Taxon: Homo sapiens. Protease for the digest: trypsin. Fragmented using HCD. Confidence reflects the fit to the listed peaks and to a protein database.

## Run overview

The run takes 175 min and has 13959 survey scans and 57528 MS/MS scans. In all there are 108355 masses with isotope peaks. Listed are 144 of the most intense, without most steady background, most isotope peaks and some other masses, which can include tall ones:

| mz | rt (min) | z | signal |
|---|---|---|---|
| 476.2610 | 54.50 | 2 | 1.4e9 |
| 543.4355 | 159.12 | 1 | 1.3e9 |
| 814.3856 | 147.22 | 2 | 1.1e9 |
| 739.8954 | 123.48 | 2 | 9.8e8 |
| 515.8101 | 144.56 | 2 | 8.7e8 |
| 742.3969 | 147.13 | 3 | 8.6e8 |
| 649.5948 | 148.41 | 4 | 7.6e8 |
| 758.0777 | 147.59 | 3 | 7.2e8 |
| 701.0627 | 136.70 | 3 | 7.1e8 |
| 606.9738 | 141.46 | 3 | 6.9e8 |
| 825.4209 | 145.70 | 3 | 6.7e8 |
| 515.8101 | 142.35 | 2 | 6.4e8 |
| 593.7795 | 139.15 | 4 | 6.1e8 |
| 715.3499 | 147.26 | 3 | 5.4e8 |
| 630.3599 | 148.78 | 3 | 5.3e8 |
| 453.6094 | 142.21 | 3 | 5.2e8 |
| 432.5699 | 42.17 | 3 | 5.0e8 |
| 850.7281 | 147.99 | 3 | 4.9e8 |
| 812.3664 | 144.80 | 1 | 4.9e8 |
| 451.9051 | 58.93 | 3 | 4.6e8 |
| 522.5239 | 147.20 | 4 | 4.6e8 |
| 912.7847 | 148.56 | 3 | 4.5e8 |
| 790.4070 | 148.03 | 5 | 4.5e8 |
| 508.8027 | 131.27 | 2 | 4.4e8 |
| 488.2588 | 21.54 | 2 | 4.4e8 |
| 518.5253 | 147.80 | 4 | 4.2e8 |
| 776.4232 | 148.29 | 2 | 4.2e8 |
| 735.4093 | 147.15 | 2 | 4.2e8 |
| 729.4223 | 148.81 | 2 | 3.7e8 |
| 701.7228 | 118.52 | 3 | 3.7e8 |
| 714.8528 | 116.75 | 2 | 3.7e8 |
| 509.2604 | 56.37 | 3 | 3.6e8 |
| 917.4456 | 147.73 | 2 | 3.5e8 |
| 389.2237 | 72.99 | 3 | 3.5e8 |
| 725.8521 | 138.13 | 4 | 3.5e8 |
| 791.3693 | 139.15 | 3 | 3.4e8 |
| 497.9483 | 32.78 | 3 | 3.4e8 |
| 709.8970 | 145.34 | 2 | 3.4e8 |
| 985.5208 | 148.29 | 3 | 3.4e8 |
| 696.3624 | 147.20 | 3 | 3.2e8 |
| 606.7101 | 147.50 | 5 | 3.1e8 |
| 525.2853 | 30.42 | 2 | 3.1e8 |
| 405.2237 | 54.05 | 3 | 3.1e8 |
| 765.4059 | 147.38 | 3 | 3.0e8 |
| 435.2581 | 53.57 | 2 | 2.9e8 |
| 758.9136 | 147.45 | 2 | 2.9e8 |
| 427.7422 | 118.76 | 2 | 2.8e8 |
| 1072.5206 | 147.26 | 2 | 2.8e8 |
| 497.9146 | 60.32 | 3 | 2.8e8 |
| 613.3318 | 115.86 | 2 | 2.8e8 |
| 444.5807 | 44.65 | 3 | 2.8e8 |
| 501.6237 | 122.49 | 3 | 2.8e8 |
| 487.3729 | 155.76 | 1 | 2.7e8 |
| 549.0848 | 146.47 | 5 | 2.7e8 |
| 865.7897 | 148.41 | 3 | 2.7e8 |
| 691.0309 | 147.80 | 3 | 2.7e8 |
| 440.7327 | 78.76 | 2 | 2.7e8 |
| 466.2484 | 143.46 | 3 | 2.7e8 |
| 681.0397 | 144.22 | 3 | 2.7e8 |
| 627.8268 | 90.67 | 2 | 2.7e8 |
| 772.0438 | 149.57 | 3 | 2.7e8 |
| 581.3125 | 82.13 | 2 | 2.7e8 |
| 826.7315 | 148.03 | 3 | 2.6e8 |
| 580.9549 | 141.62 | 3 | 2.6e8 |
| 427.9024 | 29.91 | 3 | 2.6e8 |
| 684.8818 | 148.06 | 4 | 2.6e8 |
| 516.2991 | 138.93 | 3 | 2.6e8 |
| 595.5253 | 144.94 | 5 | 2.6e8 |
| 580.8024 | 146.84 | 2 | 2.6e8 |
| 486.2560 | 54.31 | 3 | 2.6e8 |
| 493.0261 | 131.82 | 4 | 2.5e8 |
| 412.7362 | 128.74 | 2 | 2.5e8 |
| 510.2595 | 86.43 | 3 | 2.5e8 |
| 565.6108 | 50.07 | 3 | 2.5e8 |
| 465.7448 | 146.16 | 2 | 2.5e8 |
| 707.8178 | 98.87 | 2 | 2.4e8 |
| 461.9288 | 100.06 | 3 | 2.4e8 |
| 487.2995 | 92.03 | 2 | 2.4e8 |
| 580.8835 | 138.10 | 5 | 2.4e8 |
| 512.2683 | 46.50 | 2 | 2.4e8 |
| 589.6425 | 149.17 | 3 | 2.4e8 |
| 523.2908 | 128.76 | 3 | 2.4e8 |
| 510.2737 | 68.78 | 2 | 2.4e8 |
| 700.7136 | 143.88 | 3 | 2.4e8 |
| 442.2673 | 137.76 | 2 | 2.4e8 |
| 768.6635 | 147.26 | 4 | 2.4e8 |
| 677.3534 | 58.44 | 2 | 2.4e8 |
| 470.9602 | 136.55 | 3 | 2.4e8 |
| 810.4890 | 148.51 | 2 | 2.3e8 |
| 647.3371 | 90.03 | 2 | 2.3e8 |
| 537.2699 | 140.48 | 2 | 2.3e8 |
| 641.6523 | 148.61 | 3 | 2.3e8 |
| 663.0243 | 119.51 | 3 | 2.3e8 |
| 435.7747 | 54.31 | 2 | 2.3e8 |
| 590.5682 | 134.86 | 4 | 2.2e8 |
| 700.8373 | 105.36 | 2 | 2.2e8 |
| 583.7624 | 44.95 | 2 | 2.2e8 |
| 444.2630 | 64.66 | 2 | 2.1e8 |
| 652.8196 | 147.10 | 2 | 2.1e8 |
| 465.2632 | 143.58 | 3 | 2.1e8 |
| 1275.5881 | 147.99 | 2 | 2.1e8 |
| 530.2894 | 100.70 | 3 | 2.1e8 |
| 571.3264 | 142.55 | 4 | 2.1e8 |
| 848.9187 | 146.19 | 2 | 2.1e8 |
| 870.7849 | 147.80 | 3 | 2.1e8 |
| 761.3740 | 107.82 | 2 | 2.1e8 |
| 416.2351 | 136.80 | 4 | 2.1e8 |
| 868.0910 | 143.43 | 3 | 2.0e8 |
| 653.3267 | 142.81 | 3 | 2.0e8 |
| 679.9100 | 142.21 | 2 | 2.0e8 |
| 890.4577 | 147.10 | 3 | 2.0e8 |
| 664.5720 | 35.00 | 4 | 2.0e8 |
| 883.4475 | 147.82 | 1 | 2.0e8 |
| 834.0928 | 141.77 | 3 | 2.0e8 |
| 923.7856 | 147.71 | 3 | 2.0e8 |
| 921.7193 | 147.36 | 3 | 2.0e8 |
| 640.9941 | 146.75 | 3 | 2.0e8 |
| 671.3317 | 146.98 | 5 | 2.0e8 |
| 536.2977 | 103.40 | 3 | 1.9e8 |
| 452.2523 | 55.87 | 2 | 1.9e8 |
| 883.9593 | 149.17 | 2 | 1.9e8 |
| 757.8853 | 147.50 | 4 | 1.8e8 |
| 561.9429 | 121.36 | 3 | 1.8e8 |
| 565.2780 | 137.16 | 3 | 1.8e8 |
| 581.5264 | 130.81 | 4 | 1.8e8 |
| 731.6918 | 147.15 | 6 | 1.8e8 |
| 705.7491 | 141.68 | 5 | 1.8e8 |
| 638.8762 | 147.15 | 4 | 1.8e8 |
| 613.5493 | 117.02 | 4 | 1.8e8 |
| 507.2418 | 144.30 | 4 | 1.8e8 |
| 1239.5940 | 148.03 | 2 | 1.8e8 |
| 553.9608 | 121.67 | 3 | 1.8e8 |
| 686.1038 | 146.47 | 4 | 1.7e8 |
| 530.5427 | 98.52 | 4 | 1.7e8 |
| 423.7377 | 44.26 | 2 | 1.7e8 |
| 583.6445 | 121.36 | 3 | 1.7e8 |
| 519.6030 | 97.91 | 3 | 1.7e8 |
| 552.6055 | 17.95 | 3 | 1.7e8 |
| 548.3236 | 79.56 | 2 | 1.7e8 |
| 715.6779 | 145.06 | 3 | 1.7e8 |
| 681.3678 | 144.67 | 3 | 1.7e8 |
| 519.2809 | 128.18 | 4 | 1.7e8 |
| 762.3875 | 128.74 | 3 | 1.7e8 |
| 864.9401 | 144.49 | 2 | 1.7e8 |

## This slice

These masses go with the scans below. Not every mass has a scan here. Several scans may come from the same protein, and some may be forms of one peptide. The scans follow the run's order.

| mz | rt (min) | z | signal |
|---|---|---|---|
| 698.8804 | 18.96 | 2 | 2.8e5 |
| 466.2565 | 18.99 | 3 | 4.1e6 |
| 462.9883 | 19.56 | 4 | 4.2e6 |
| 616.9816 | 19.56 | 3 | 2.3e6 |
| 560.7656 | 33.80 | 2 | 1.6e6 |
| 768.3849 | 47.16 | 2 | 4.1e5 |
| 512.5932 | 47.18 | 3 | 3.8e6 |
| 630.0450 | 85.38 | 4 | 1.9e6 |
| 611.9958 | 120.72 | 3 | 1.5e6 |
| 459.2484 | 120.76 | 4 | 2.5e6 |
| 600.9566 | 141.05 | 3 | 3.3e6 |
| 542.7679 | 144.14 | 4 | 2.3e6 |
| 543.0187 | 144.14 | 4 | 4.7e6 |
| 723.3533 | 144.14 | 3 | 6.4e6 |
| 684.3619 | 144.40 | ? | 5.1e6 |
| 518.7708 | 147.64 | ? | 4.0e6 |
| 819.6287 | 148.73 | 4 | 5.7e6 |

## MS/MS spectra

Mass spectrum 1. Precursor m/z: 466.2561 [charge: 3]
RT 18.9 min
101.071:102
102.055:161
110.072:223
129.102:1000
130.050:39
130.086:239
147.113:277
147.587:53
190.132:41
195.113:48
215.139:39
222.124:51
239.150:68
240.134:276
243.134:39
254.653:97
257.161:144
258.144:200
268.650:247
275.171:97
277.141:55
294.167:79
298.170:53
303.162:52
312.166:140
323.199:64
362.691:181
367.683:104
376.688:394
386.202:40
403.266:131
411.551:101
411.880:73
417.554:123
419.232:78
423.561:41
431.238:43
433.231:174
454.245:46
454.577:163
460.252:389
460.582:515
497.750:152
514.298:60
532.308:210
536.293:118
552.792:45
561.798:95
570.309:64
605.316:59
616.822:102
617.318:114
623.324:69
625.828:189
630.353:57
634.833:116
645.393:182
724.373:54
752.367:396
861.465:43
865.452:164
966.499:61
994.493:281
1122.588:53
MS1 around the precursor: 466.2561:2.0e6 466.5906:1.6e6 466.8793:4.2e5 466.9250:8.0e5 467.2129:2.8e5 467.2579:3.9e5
Likeliest peptide: HRIESELEKQK
P(correct): 0.99
Protein: IQ motif and SEC7 domain-containing protein 1 (IQSEC1, Q6DN90)
Marked peaks:
immonium Q 101.071
immonium E 102.055
immonium H 110.072
y(1)-H2O 129.102
y(1)-NH3 130.086
y(1) 147.113
b(2)²⁺ 147.587
int. IE-CO 215.139
int. IE 243.134
y(2)-H2O 257.161
y(2)-NH3 258.144
b(4)²⁺ 268.650
y(2) 275.171
b(2)-NH3 277.141
b(2) 294.167
b(5)-H2O²⁺ 303.162
b(5)²⁺ 312.166
y(5)²⁺ 323.199
b(6)-H2O²⁺ 367.683
b(6)²⁺ 376.688
int. EKQ 386.202
y(3) 403.266
y(7)²⁺ 431.238
b(7)²⁺ 433.231
precursor-H2O³⁺ 460.252
precursor-NH3³⁺ 460.582
b(8)²⁺ 497.750
y(4)-H2O 514.298
y(4) 532.308
b(4) 536.293
b(9)-H2O²⁺ 552.792
b(9)²⁺ 561.798
b(5)-H2O 605.316
b(10)-H2O²⁺ 616.822
b(10)-NH3²⁺ 617.318
b(5) 623.324
b(10)²⁺ 625.828
y(10)²⁺ 630.353
y(5) 645.393
a(6) 724.373
b(6) 752.367
y(7) 861.465
b(7) 865.452
a(8) 966.499
b(8) 994.493
b(9) 1122.588

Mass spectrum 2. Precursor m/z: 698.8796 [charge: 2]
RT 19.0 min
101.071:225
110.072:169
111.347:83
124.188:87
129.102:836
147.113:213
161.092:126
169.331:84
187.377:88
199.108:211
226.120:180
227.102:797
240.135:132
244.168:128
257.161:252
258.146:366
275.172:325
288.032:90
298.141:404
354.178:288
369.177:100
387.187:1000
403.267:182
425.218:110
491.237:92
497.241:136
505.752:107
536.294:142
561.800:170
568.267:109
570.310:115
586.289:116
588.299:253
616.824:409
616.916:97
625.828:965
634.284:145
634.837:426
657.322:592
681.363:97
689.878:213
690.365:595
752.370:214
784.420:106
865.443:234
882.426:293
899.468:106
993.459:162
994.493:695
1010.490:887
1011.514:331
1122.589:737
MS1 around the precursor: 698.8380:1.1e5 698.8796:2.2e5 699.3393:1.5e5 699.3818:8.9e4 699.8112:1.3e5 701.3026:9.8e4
The same neutral mass as scan 1, in a different charge state and at about the same time. Shared peaks include that scan's b(6), b(8), b(9), b(9)²⁺, b(10)²⁺, y(1), y(2) and y(3).
Likeliest peptide: HRIESELEKQK
P(correct): 0.99
Protein: IQ motif and SEC7 domain-containing protein 1 (IQSEC1, Q6DN90)
Marked peaks:
immonium Q 101.071
immonium H 110.072
y(1)-H2O 129.102
y(1) 147.113
y(2)-H2O 257.161
y(2)-NH3 258.146
y(2) 275.172
y(3) 403.267
b(4) 536.294
b(9)²⁺ 561.800
b(10)-H2O²⁺ 616.824
b(10)²⁺ 625.828
precursor-H2O²⁺ 689.878
precursor-NH3²⁺ 690.365
b(6) 752.370
b(8) 994.493
b(9) 1122.589

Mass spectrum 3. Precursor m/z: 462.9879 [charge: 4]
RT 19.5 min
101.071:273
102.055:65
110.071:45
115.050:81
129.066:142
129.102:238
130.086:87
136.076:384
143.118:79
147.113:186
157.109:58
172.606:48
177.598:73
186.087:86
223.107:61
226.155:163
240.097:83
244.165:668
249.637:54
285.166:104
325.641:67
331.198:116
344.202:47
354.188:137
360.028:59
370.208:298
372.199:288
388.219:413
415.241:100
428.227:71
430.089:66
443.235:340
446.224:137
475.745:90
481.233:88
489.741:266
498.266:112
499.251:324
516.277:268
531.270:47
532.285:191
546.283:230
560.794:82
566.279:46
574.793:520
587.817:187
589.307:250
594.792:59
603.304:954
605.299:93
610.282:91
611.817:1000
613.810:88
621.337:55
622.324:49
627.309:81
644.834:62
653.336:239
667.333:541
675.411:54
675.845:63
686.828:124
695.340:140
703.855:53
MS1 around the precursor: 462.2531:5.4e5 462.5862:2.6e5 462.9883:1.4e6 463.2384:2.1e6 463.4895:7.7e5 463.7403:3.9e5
Likeliest peptide: RQSAYERSLGGQQGSPK
P(correct): 0.99
Protein: IQ motif and SEC7 domain-containing protein 1 (IQSEC1, Q6DN90)
Marked peaks:
immonium Q 101.071
immonium E 102.055
int. GG 115.050
y(1)-H2O 129.102
y(1)-NH3 130.086
immonium Y 136.076
y(1) 147.113
b(3)-H2O²⁺ 177.598
int. GQ 186.087
y(2)-H2O 226.155
y(2) 244.165
y(5)-H2O²⁺ 249.637
b(2) 285.166
y(3) 331.198
a(3) 344.202
b(3)-H2O 354.188
y(4)-H2O 370.208
b(3) 372.199
y(4) 388.219
a(4) 415.241
b(4) 443.235
b(7)²⁺ 446.224
b(8)²⁺ 489.741
y(5)-H2O 498.266
y(5)-NH3 499.251
y(5) 516.277
b(9)²⁺ 546.283
b(10)-NH3²⁺ 566.279
b(10)²⁺ 574.793
b(11)-NH3²⁺ 594.792
b(11)²⁺ 603.304
y(12)-NH3²⁺ 613.810
y(12)²⁺ 622.324
y(6)-NH3 627.309
b(12)²⁺ 667.333
y(13)-NH3²⁺ 695.340
y(13)²⁺ 703.855

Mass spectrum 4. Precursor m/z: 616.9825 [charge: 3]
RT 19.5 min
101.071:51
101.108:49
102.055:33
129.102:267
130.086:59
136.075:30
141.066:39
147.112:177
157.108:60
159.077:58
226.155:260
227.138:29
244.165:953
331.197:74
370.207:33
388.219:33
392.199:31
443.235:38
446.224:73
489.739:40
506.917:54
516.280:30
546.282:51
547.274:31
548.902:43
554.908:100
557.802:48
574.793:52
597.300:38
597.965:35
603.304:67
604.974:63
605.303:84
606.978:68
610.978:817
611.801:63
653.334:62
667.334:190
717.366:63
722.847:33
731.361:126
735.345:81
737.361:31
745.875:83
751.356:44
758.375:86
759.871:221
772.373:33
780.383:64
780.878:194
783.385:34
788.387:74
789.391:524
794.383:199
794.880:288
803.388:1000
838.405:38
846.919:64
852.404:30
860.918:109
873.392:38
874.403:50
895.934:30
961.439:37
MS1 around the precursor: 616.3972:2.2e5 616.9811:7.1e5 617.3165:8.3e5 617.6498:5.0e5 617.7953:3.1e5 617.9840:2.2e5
Same neutral mass as scan 3, in a different charge state and at about the same time. The peaks in common include scan 3's b(10)²⁺, b(11)²⁺, b(12)²⁺, y(1), y(2), y(3), y(4) and y(5).
Likeliest peptide: RQSAYERSLGGQQGSPK
P(correct): 0.99
Protein: IQ motif and SEC7 domain-containing protein 1 (IQSEC1, Q6DN90)
Marked peaks:
immonium Q 101.071
immonium K 101.108
immonium E 102.055
y(1)-H2O 129.102
y(1)-NH3 130.086
immonium Y 136.075
int. SA-H2O 141.066
y(1) 147.112
int. SA 159.077
y(2)-H2O 226.155
y(2)-NH3 227.138
y(2) 244.165
y(3) 331.197
y(4)-H2O 370.207
y(4) 388.219
b(4) 443.235
b(7)²⁺ 446.224
b(8)²⁺ 489.739
y(5) 516.280
b(9)²⁺ 546.282
y(11)²⁺ 557.802
b(10)²⁺ 574.793
b(11)²⁺ 603.304
precursor-H2O³⁺ 610.978
b(12)²⁺ 667.334
b(13)-NH3²⁺ 722.847
b(13)²⁺ 731.361
b(6) 735.345
b(14)-NH3²⁺ 751.356
y(8) 758.375
b(14)²⁺ 759.871
b(15)-H2O²⁺ 794.383
b(15)-NH3²⁺ 794.880
b(15)²⁺ 803.388
y(16)-NH3²⁺ 838.405
y(16)²⁺ 846.919
b(8)-NH3 961.439

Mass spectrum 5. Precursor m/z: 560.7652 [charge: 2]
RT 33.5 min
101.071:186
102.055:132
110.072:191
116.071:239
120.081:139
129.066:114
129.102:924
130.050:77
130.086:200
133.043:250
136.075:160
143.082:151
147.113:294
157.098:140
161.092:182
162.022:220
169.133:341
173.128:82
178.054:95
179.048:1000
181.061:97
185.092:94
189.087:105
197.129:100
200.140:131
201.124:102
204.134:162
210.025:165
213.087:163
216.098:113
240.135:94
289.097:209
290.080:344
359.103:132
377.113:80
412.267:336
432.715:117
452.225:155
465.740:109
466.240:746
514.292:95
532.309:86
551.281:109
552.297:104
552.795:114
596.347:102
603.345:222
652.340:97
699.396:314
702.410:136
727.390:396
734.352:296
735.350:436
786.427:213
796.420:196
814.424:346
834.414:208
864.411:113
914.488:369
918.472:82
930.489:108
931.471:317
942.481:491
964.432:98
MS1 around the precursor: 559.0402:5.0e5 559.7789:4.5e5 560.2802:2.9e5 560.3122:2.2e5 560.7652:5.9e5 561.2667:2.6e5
Likeliest peptide: GVVRPSMSQC(+57.02)
P(correct): 0.99
Protein: IQ motif and SEC7 domain-containing protein 1 (IQSEC1, Q6DN90)
Marked peaks:
immonium Q 101.071
a(2) 129.102
immonium C(cam) 133.043
b(2) 157.098
y(1) 179.048
y(2)-H2O 289.097
y(2)-NH3 290.080
y(3)-NH3 377.113
b(4) 412.267
b(6) 596.347
a(7) 699.396
b(7) 727.390
a(8) 786.427
b(8)-H2O 796.420
b(8) 814.424
a(9) 914.488
b(9) 942.481
y(8) 964.432

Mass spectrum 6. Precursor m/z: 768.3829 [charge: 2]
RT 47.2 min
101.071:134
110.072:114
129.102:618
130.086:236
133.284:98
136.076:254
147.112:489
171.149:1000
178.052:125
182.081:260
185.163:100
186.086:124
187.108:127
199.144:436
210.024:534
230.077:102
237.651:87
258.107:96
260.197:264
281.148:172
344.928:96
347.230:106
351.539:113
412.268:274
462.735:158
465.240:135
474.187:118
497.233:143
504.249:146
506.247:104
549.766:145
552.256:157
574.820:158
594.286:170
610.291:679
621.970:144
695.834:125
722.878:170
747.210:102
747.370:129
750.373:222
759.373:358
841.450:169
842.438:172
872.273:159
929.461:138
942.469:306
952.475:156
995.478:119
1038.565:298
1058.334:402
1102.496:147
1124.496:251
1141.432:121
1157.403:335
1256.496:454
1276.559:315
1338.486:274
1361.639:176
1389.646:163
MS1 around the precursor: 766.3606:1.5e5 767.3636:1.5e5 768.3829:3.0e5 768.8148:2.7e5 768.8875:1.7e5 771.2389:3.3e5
Relative to scan 5, this peptide measures about 415.24 Da heavier. The peaks in common include that scan's b(4) and b(9). Shifted by that mass: that scan's y(1) to 594.286 (y(5) here).
Likeliest peptide: GVVRPSMSQC(+57.02)SSLK
P(correct): 0.90
Protein: IQ motif and SEC7 domain-containing protein 1 (IQSEC1, Q6DN90)
Marked peaks:
immonium Q 101.071
a(2) 129.102
y(1)-NH3 130.086
y(1) 147.112
y(2) 260.197
y(3) 347.230
b(4) 412.268
b(9)-H2O²⁺ 462.735
y(5) 594.286
precursor-H2O²⁺ 759.373
b(9) 942.469
b(10) 1102.496
y(10) 1124.496
b(12) 1276.559
y(12)-H2O 1361.639
b(13) 1389.646

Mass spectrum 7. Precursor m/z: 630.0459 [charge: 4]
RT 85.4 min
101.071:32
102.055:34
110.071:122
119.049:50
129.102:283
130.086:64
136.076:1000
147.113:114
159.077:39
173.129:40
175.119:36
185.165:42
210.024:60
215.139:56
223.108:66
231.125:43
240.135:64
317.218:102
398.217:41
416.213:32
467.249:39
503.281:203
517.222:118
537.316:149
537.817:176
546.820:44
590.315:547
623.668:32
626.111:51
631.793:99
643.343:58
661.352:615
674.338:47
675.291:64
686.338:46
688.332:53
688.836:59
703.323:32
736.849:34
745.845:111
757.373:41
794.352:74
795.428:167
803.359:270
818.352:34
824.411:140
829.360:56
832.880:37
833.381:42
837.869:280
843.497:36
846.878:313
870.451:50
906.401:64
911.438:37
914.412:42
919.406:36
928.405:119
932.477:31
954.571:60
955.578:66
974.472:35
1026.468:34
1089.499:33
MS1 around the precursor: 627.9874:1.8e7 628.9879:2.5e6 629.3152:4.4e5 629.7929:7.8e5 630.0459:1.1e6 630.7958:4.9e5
Likeliest peptide: KESGN(+0.98)GTLSRAC(+57.02)LDDSYASGEGLK selected as M+1
P(correct): 0.90
Protein: IQ motif and SEC7 domain-containing protein 1 (IQSEC1, Q6DN90)
Marked peaks:
immonium E 102.055
y(1)-H2O 129.102
y(1)-NH3 130.086
immonium Y 136.076
y(1) 147.113
int. GT 159.077
int. TL 215.139
b(2)-H2O 240.135
y(3) 317.218
y(5) 503.281
b(5) 517.222
y(6) 590.315
b(12)²⁺ 631.793
y(7)-H2O 643.343
y(7) 661.352
b(7) 675.291
b(13)²⁺ 688.332
b(13)²⁺ 13C 688.836
b(14)-H2O²⁺ 736.849
b(14)²⁺ 745.845
b(15)-H2O²⁺ 794.352
b(15)²⁺ 803.359
y(8) 824.411
b(16)-H2O²⁺ 837.869
b(16)²⁺ 846.878
y(9) 911.438
b(17)-H2O²⁺ 919.406
b(17)²⁺ 928.405
y(10) 1026.468

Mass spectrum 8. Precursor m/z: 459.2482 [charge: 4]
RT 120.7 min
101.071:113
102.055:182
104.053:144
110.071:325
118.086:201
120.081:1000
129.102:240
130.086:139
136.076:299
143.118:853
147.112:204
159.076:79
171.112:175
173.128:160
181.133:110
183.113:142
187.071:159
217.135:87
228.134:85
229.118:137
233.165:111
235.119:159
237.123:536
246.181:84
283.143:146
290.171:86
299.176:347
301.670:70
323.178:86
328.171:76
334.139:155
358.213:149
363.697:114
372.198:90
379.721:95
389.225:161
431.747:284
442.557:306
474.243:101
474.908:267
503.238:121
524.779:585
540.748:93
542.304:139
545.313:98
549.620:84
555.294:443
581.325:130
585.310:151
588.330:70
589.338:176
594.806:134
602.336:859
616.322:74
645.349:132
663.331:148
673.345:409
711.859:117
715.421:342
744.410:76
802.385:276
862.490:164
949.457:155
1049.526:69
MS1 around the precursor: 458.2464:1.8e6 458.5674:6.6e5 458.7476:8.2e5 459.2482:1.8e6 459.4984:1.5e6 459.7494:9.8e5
Likeliest peptide: GLSRQMIGEFLGNRQK
P(correct): 0.99
Protein: IQ motif and SEC7 domain-containing protein 1 (IQSEC1, Q6DN90) (or a close relative)
Marked peaks:
immonium Q 101.071
immonium E 102.055
immonium M 104.053
immonium F 120.081
y(1)-H2O 129.102
y(1)-NH3 130.086
a(2) 143.118
y(1) 147.112
int. GE-CO 159.076
b(2) 171.112
int. GE 187.071
y(5)²⁺ 301.670
b(6)-H2O²⁺ 328.171
int. GEF 334.139
y(6)²⁺ 358.213
int. SRQ 372.198
y(7)²⁺ 431.747
y(12)³⁺ 474.243
int. SRQM 503.238
y(9)²⁺ 524.779
b(5) 542.304
y(4) 545.313
y(14)³⁺ 555.294
y(10)²⁺ 581.325
y(5)-NH3 585.310
y(5) 602.336
a(6) 645.349
b(6) 673.345
y(6) 715.421
y(7) 862.490

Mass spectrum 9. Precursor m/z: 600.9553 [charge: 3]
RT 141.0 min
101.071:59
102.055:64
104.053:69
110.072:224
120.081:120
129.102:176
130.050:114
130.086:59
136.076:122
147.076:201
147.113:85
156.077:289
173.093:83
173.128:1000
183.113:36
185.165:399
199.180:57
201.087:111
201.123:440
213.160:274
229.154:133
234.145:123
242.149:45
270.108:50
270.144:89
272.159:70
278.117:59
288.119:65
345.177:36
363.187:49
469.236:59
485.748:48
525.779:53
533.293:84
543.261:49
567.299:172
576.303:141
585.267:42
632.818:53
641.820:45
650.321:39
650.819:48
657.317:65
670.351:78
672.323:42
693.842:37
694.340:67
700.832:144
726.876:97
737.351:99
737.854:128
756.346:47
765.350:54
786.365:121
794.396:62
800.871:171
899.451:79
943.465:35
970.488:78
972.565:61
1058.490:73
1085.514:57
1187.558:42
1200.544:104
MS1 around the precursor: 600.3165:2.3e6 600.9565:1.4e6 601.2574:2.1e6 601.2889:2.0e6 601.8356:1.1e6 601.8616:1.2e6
Likeliest peptide: SLAESIDDALNC(+57.02)RSLH
P(correct): 0.99
Protein: IQ motif and SEC7 domain-containing protein 1 (IQSEC1, Q6DN90)
Marked peaks:
immonium E 102.055
immonium H 110.072
y(1) 156.077
int. AE-CO 173.093
a(2) 173.128
b(2)-H2O 183.113
int. AE 201.087
b(2) 201.123
int. AES-H2O 270.108
b(3) 272.159
int. AES 288.119
y(8)²⁺ 485.748
y(9)²⁺ 543.261
y(11)²⁺ 657.317
y(5) 672.323
y(12)²⁺ 700.832
y(13)-H2O²⁺ 756.346
y(13)²⁺ 765.350
y(6) 786.365
y(14)²⁺ 800.871
y(7) 899.451
y(8) 970.488
y(9) 1085.514
y(10) 1200.544

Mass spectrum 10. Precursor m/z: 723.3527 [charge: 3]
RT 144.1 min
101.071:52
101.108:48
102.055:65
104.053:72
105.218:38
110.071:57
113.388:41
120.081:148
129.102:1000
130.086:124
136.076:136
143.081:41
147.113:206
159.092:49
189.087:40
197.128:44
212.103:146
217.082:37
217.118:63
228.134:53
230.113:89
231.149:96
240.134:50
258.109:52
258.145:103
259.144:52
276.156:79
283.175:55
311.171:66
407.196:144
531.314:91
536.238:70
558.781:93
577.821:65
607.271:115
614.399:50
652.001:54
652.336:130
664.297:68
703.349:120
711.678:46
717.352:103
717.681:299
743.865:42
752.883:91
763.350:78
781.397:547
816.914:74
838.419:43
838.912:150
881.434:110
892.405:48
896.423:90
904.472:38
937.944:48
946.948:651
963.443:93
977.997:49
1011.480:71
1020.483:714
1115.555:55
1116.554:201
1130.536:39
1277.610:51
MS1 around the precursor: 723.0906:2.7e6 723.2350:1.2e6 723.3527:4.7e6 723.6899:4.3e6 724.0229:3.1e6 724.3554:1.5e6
Likeliest peptide: KFTDDLRESIAEVQEMEK
P(correct): 0.99
Protein: IQ motif and SEC7 domain-containing protein 1 (IQSEC1, Q6DN90)
Marked peaks:
immonium Q 101.071
a(1) 101.108
immonium E 102.055
immonium M 104.053
immonium F 120.081
y(1)-H2O 129.102
y(1)-NH3 130.086
y(1) 147.113
int. TD-CO 189.087
int. TD 217.082
int. VQ 228.134
int. QE-CO 230.113
int. QE 258.109
y(2)-H2O 258.145
b(2)-NH3 259.144
y(2) 276.156
y(3) 407.196
y(4) 536.238
b(5) 607.271
y(5) 664.297
b(12)²⁺ 703.349
precursor-H2O³⁺ 717.352
precursor-NH3³⁺ 717.681
b(13)²⁺ 752.883
y(13)²⁺ 781.397
b(14)²⁺ 816.914
y(14)²⁺ 838.912
b(15)²⁺ 881.434
y(7) 892.405
y(15)²⁺ 896.423
b(16)-H2O²⁺ 937.944
b(16)²⁺ 946.948
y(8) 963.443
b(17)²⁺ 1011.480
y(17)²⁺ 1020.483

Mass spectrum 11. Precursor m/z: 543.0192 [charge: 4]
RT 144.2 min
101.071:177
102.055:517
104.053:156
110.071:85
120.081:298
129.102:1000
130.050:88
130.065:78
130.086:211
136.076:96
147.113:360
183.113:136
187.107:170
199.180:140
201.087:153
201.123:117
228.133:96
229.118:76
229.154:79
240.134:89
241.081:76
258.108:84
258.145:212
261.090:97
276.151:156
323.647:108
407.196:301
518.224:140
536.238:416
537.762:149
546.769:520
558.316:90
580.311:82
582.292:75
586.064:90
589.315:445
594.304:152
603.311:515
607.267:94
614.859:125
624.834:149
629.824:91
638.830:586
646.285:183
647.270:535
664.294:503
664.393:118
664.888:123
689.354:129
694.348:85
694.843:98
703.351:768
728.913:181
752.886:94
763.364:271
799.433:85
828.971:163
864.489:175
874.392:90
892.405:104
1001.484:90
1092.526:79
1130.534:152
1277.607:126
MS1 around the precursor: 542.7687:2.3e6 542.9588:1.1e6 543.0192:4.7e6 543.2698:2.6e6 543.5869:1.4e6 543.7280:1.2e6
Likeliest peptide: KFTDDLRESIAEVQEMEK selected as M+1
P(correct): 0.99
Protein: IQ motif and SEC7 domain-containing protein 1 (IQSEC1, Q6DN90)
Marked peaks:
immonium Q 101.071
immonium E 102.055
immonium M 104.053
immonium F 120.081
y(1)-H2O 129.102
y(1)-NH3 130.086
y(1) 147.113
int. SI-H2O 183.113
int. AE 201.087
int. SI 201.123
int. VQ 228.133
int. DL 229.118
int. QE 258.108
y(2)-H2O 258.145
int. EM 261.090
y(5)-H2O²⁺ 323.647
y(3) 407.196
y(4)-H2O 518.224
y(4) 536.238
b(9)-H2O²⁺ 537.762
b(9)²⁺ 546.769
b(10)-H2O²⁺ 594.304
b(10)²⁺ 603.311
b(5) 607.267
b(11)-H2O²⁺ 629.824
b(11)²⁺ 638.830
y(5)-H2O 646.285
y(5)-NH3 647.270
y(5) 664.294
b(12)-H2O²⁺ 694.348
b(12)-NH3²⁺ 694.843
b(12)²⁺ 703.351
b(13)²⁺ 752.886
y(6) 763.364
y(7)-H2O 874.392
y(7) 892.405
b(9) 1092.526

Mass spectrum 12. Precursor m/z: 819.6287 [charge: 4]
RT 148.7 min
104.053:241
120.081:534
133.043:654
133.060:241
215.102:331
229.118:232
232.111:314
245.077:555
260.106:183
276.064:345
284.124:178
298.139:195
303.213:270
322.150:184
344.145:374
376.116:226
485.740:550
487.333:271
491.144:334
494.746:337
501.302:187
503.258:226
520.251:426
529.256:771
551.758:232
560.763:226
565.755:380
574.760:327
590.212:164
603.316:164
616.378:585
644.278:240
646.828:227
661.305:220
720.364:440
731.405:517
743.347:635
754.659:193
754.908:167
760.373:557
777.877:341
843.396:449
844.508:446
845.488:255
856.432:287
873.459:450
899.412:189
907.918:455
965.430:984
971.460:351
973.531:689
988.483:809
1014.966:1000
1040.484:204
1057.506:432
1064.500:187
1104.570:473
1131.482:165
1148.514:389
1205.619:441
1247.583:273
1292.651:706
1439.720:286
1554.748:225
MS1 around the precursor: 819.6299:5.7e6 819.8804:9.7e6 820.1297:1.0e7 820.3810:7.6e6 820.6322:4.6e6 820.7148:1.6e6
Likeliest peptide: QFNRDVLDC(+57.02)VVDEMDFSTMELDEALRK
P(correct): 0.99
Protein: IQ motif and SEC7 domain-containing protein 1 (IQSEC1, Q6DN90)
Marked peaks:
immonium M 104.053
immonium F 120.081
immonium C(cam) 133.043
int. DV 215.102
int. LD 229.118
int. C(+57.02)V-CO 232.111
int. DE 245.077
int. C(+57.02)V 260.106
int. DC(+57.02) 276.064
y(2) 303.213
b(5)-H2O²⁺ 322.150
int. VDE 344.145
int. DEM 376.116
b(8)-H2O²⁺ 485.740
y(4) 487.333
int. DEMD 491.144
b(8)²⁺ 494.746
b(4)-NH3 529.256
b(9)-H2O²⁺ 565.755
b(9)²⁺ 574.760
y(10)²⁺ 603.316
y(5) 616.378
b(5)-NH3 644.278
y(11)²⁺ 646.828
b(5) 661.305
y(12)²⁺ 720.364
y(6) 731.405
b(6)-NH3 743.347
b(6) 760.373
y(13)²⁺ 777.877
y(14)²⁺ 843.396
b(7)-NH3 856.432
b(7) 873.459
y(15)-NH3²⁺ 899.412
y(15)²⁺ 907.918
y(16)²⁺ 965.430
b(8)-NH3 971.460
y(8) 973.531
b(8) 988.483
y(17)²⁺ 1014.966
y(18)²⁺ 1064.500
y(9) 1104.570
b(9)-NH3 1131.482
b(9) 1148.514
y(10) 1205.619
b(10) 1247.583
y(11) 1292.651
y(12) 1439.720
y(13) 1554.748

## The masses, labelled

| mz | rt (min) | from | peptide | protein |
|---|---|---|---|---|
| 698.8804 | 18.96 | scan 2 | HRIESELEKQK | IQSEC1 |
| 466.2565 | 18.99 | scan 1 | HRIESELEKQK | IQSEC1 |
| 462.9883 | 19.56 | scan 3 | RQSAYERSLGGQQGSPK | IQSEC1 |
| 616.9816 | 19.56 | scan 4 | RQSAYERSLGGQQGSPK | IQSEC1 |
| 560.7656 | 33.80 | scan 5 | GVVRPSMSQC(+57.02) | IQSEC1 |
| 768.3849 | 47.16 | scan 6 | GVVRPSMSQC(+57.02)SSLK | IQSEC1 |
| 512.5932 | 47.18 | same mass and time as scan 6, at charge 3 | GVVRPSMSQC(+57.02)SSLK | IQSEC1 |
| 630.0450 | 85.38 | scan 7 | KESGN(+0.98)GTLSRAC(+57.02)LDDSYASGEGLK selected as M+1 | IQSEC1 |
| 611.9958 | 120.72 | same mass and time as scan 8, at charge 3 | GLSRQMIGEFLGNRQK | IQSEC1 (or a close relative) |
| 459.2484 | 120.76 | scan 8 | GLSRQMIGEFLGNRQK | IQSEC1 (or a close relative) |
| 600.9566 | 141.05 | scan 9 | SLAESIDDALNC(+57.02)RSLH | IQSEC1 |
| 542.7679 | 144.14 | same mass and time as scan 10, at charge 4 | KFTDDLRESIAEVQEMEK | IQSEC1 |
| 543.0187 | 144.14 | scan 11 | KFTDDLRESIAEVQEMEK selected as M+1 | IQSEC1 |
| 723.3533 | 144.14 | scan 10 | KFTDDLRESIAEVQEMEK | IQSEC1 |
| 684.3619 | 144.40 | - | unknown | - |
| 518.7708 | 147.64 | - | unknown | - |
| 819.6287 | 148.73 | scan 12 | QFNRDVLDC(+57.02)VVDEMDFSTMELDEALRK | IQSEC1 |

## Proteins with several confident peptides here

- Scans 1, 2, 3, 4, 5, 6, 7, 8, 9, 10, 11 and 12: 9 peptides of IQ motif and SEC7 domain-containing protein 1 (IQSEC1, Q6DN90). These scans cover residues 249-264, 403-419, 568-610 and 852-918 of its 963 residues. 1 of the peptides could also come from a close relative.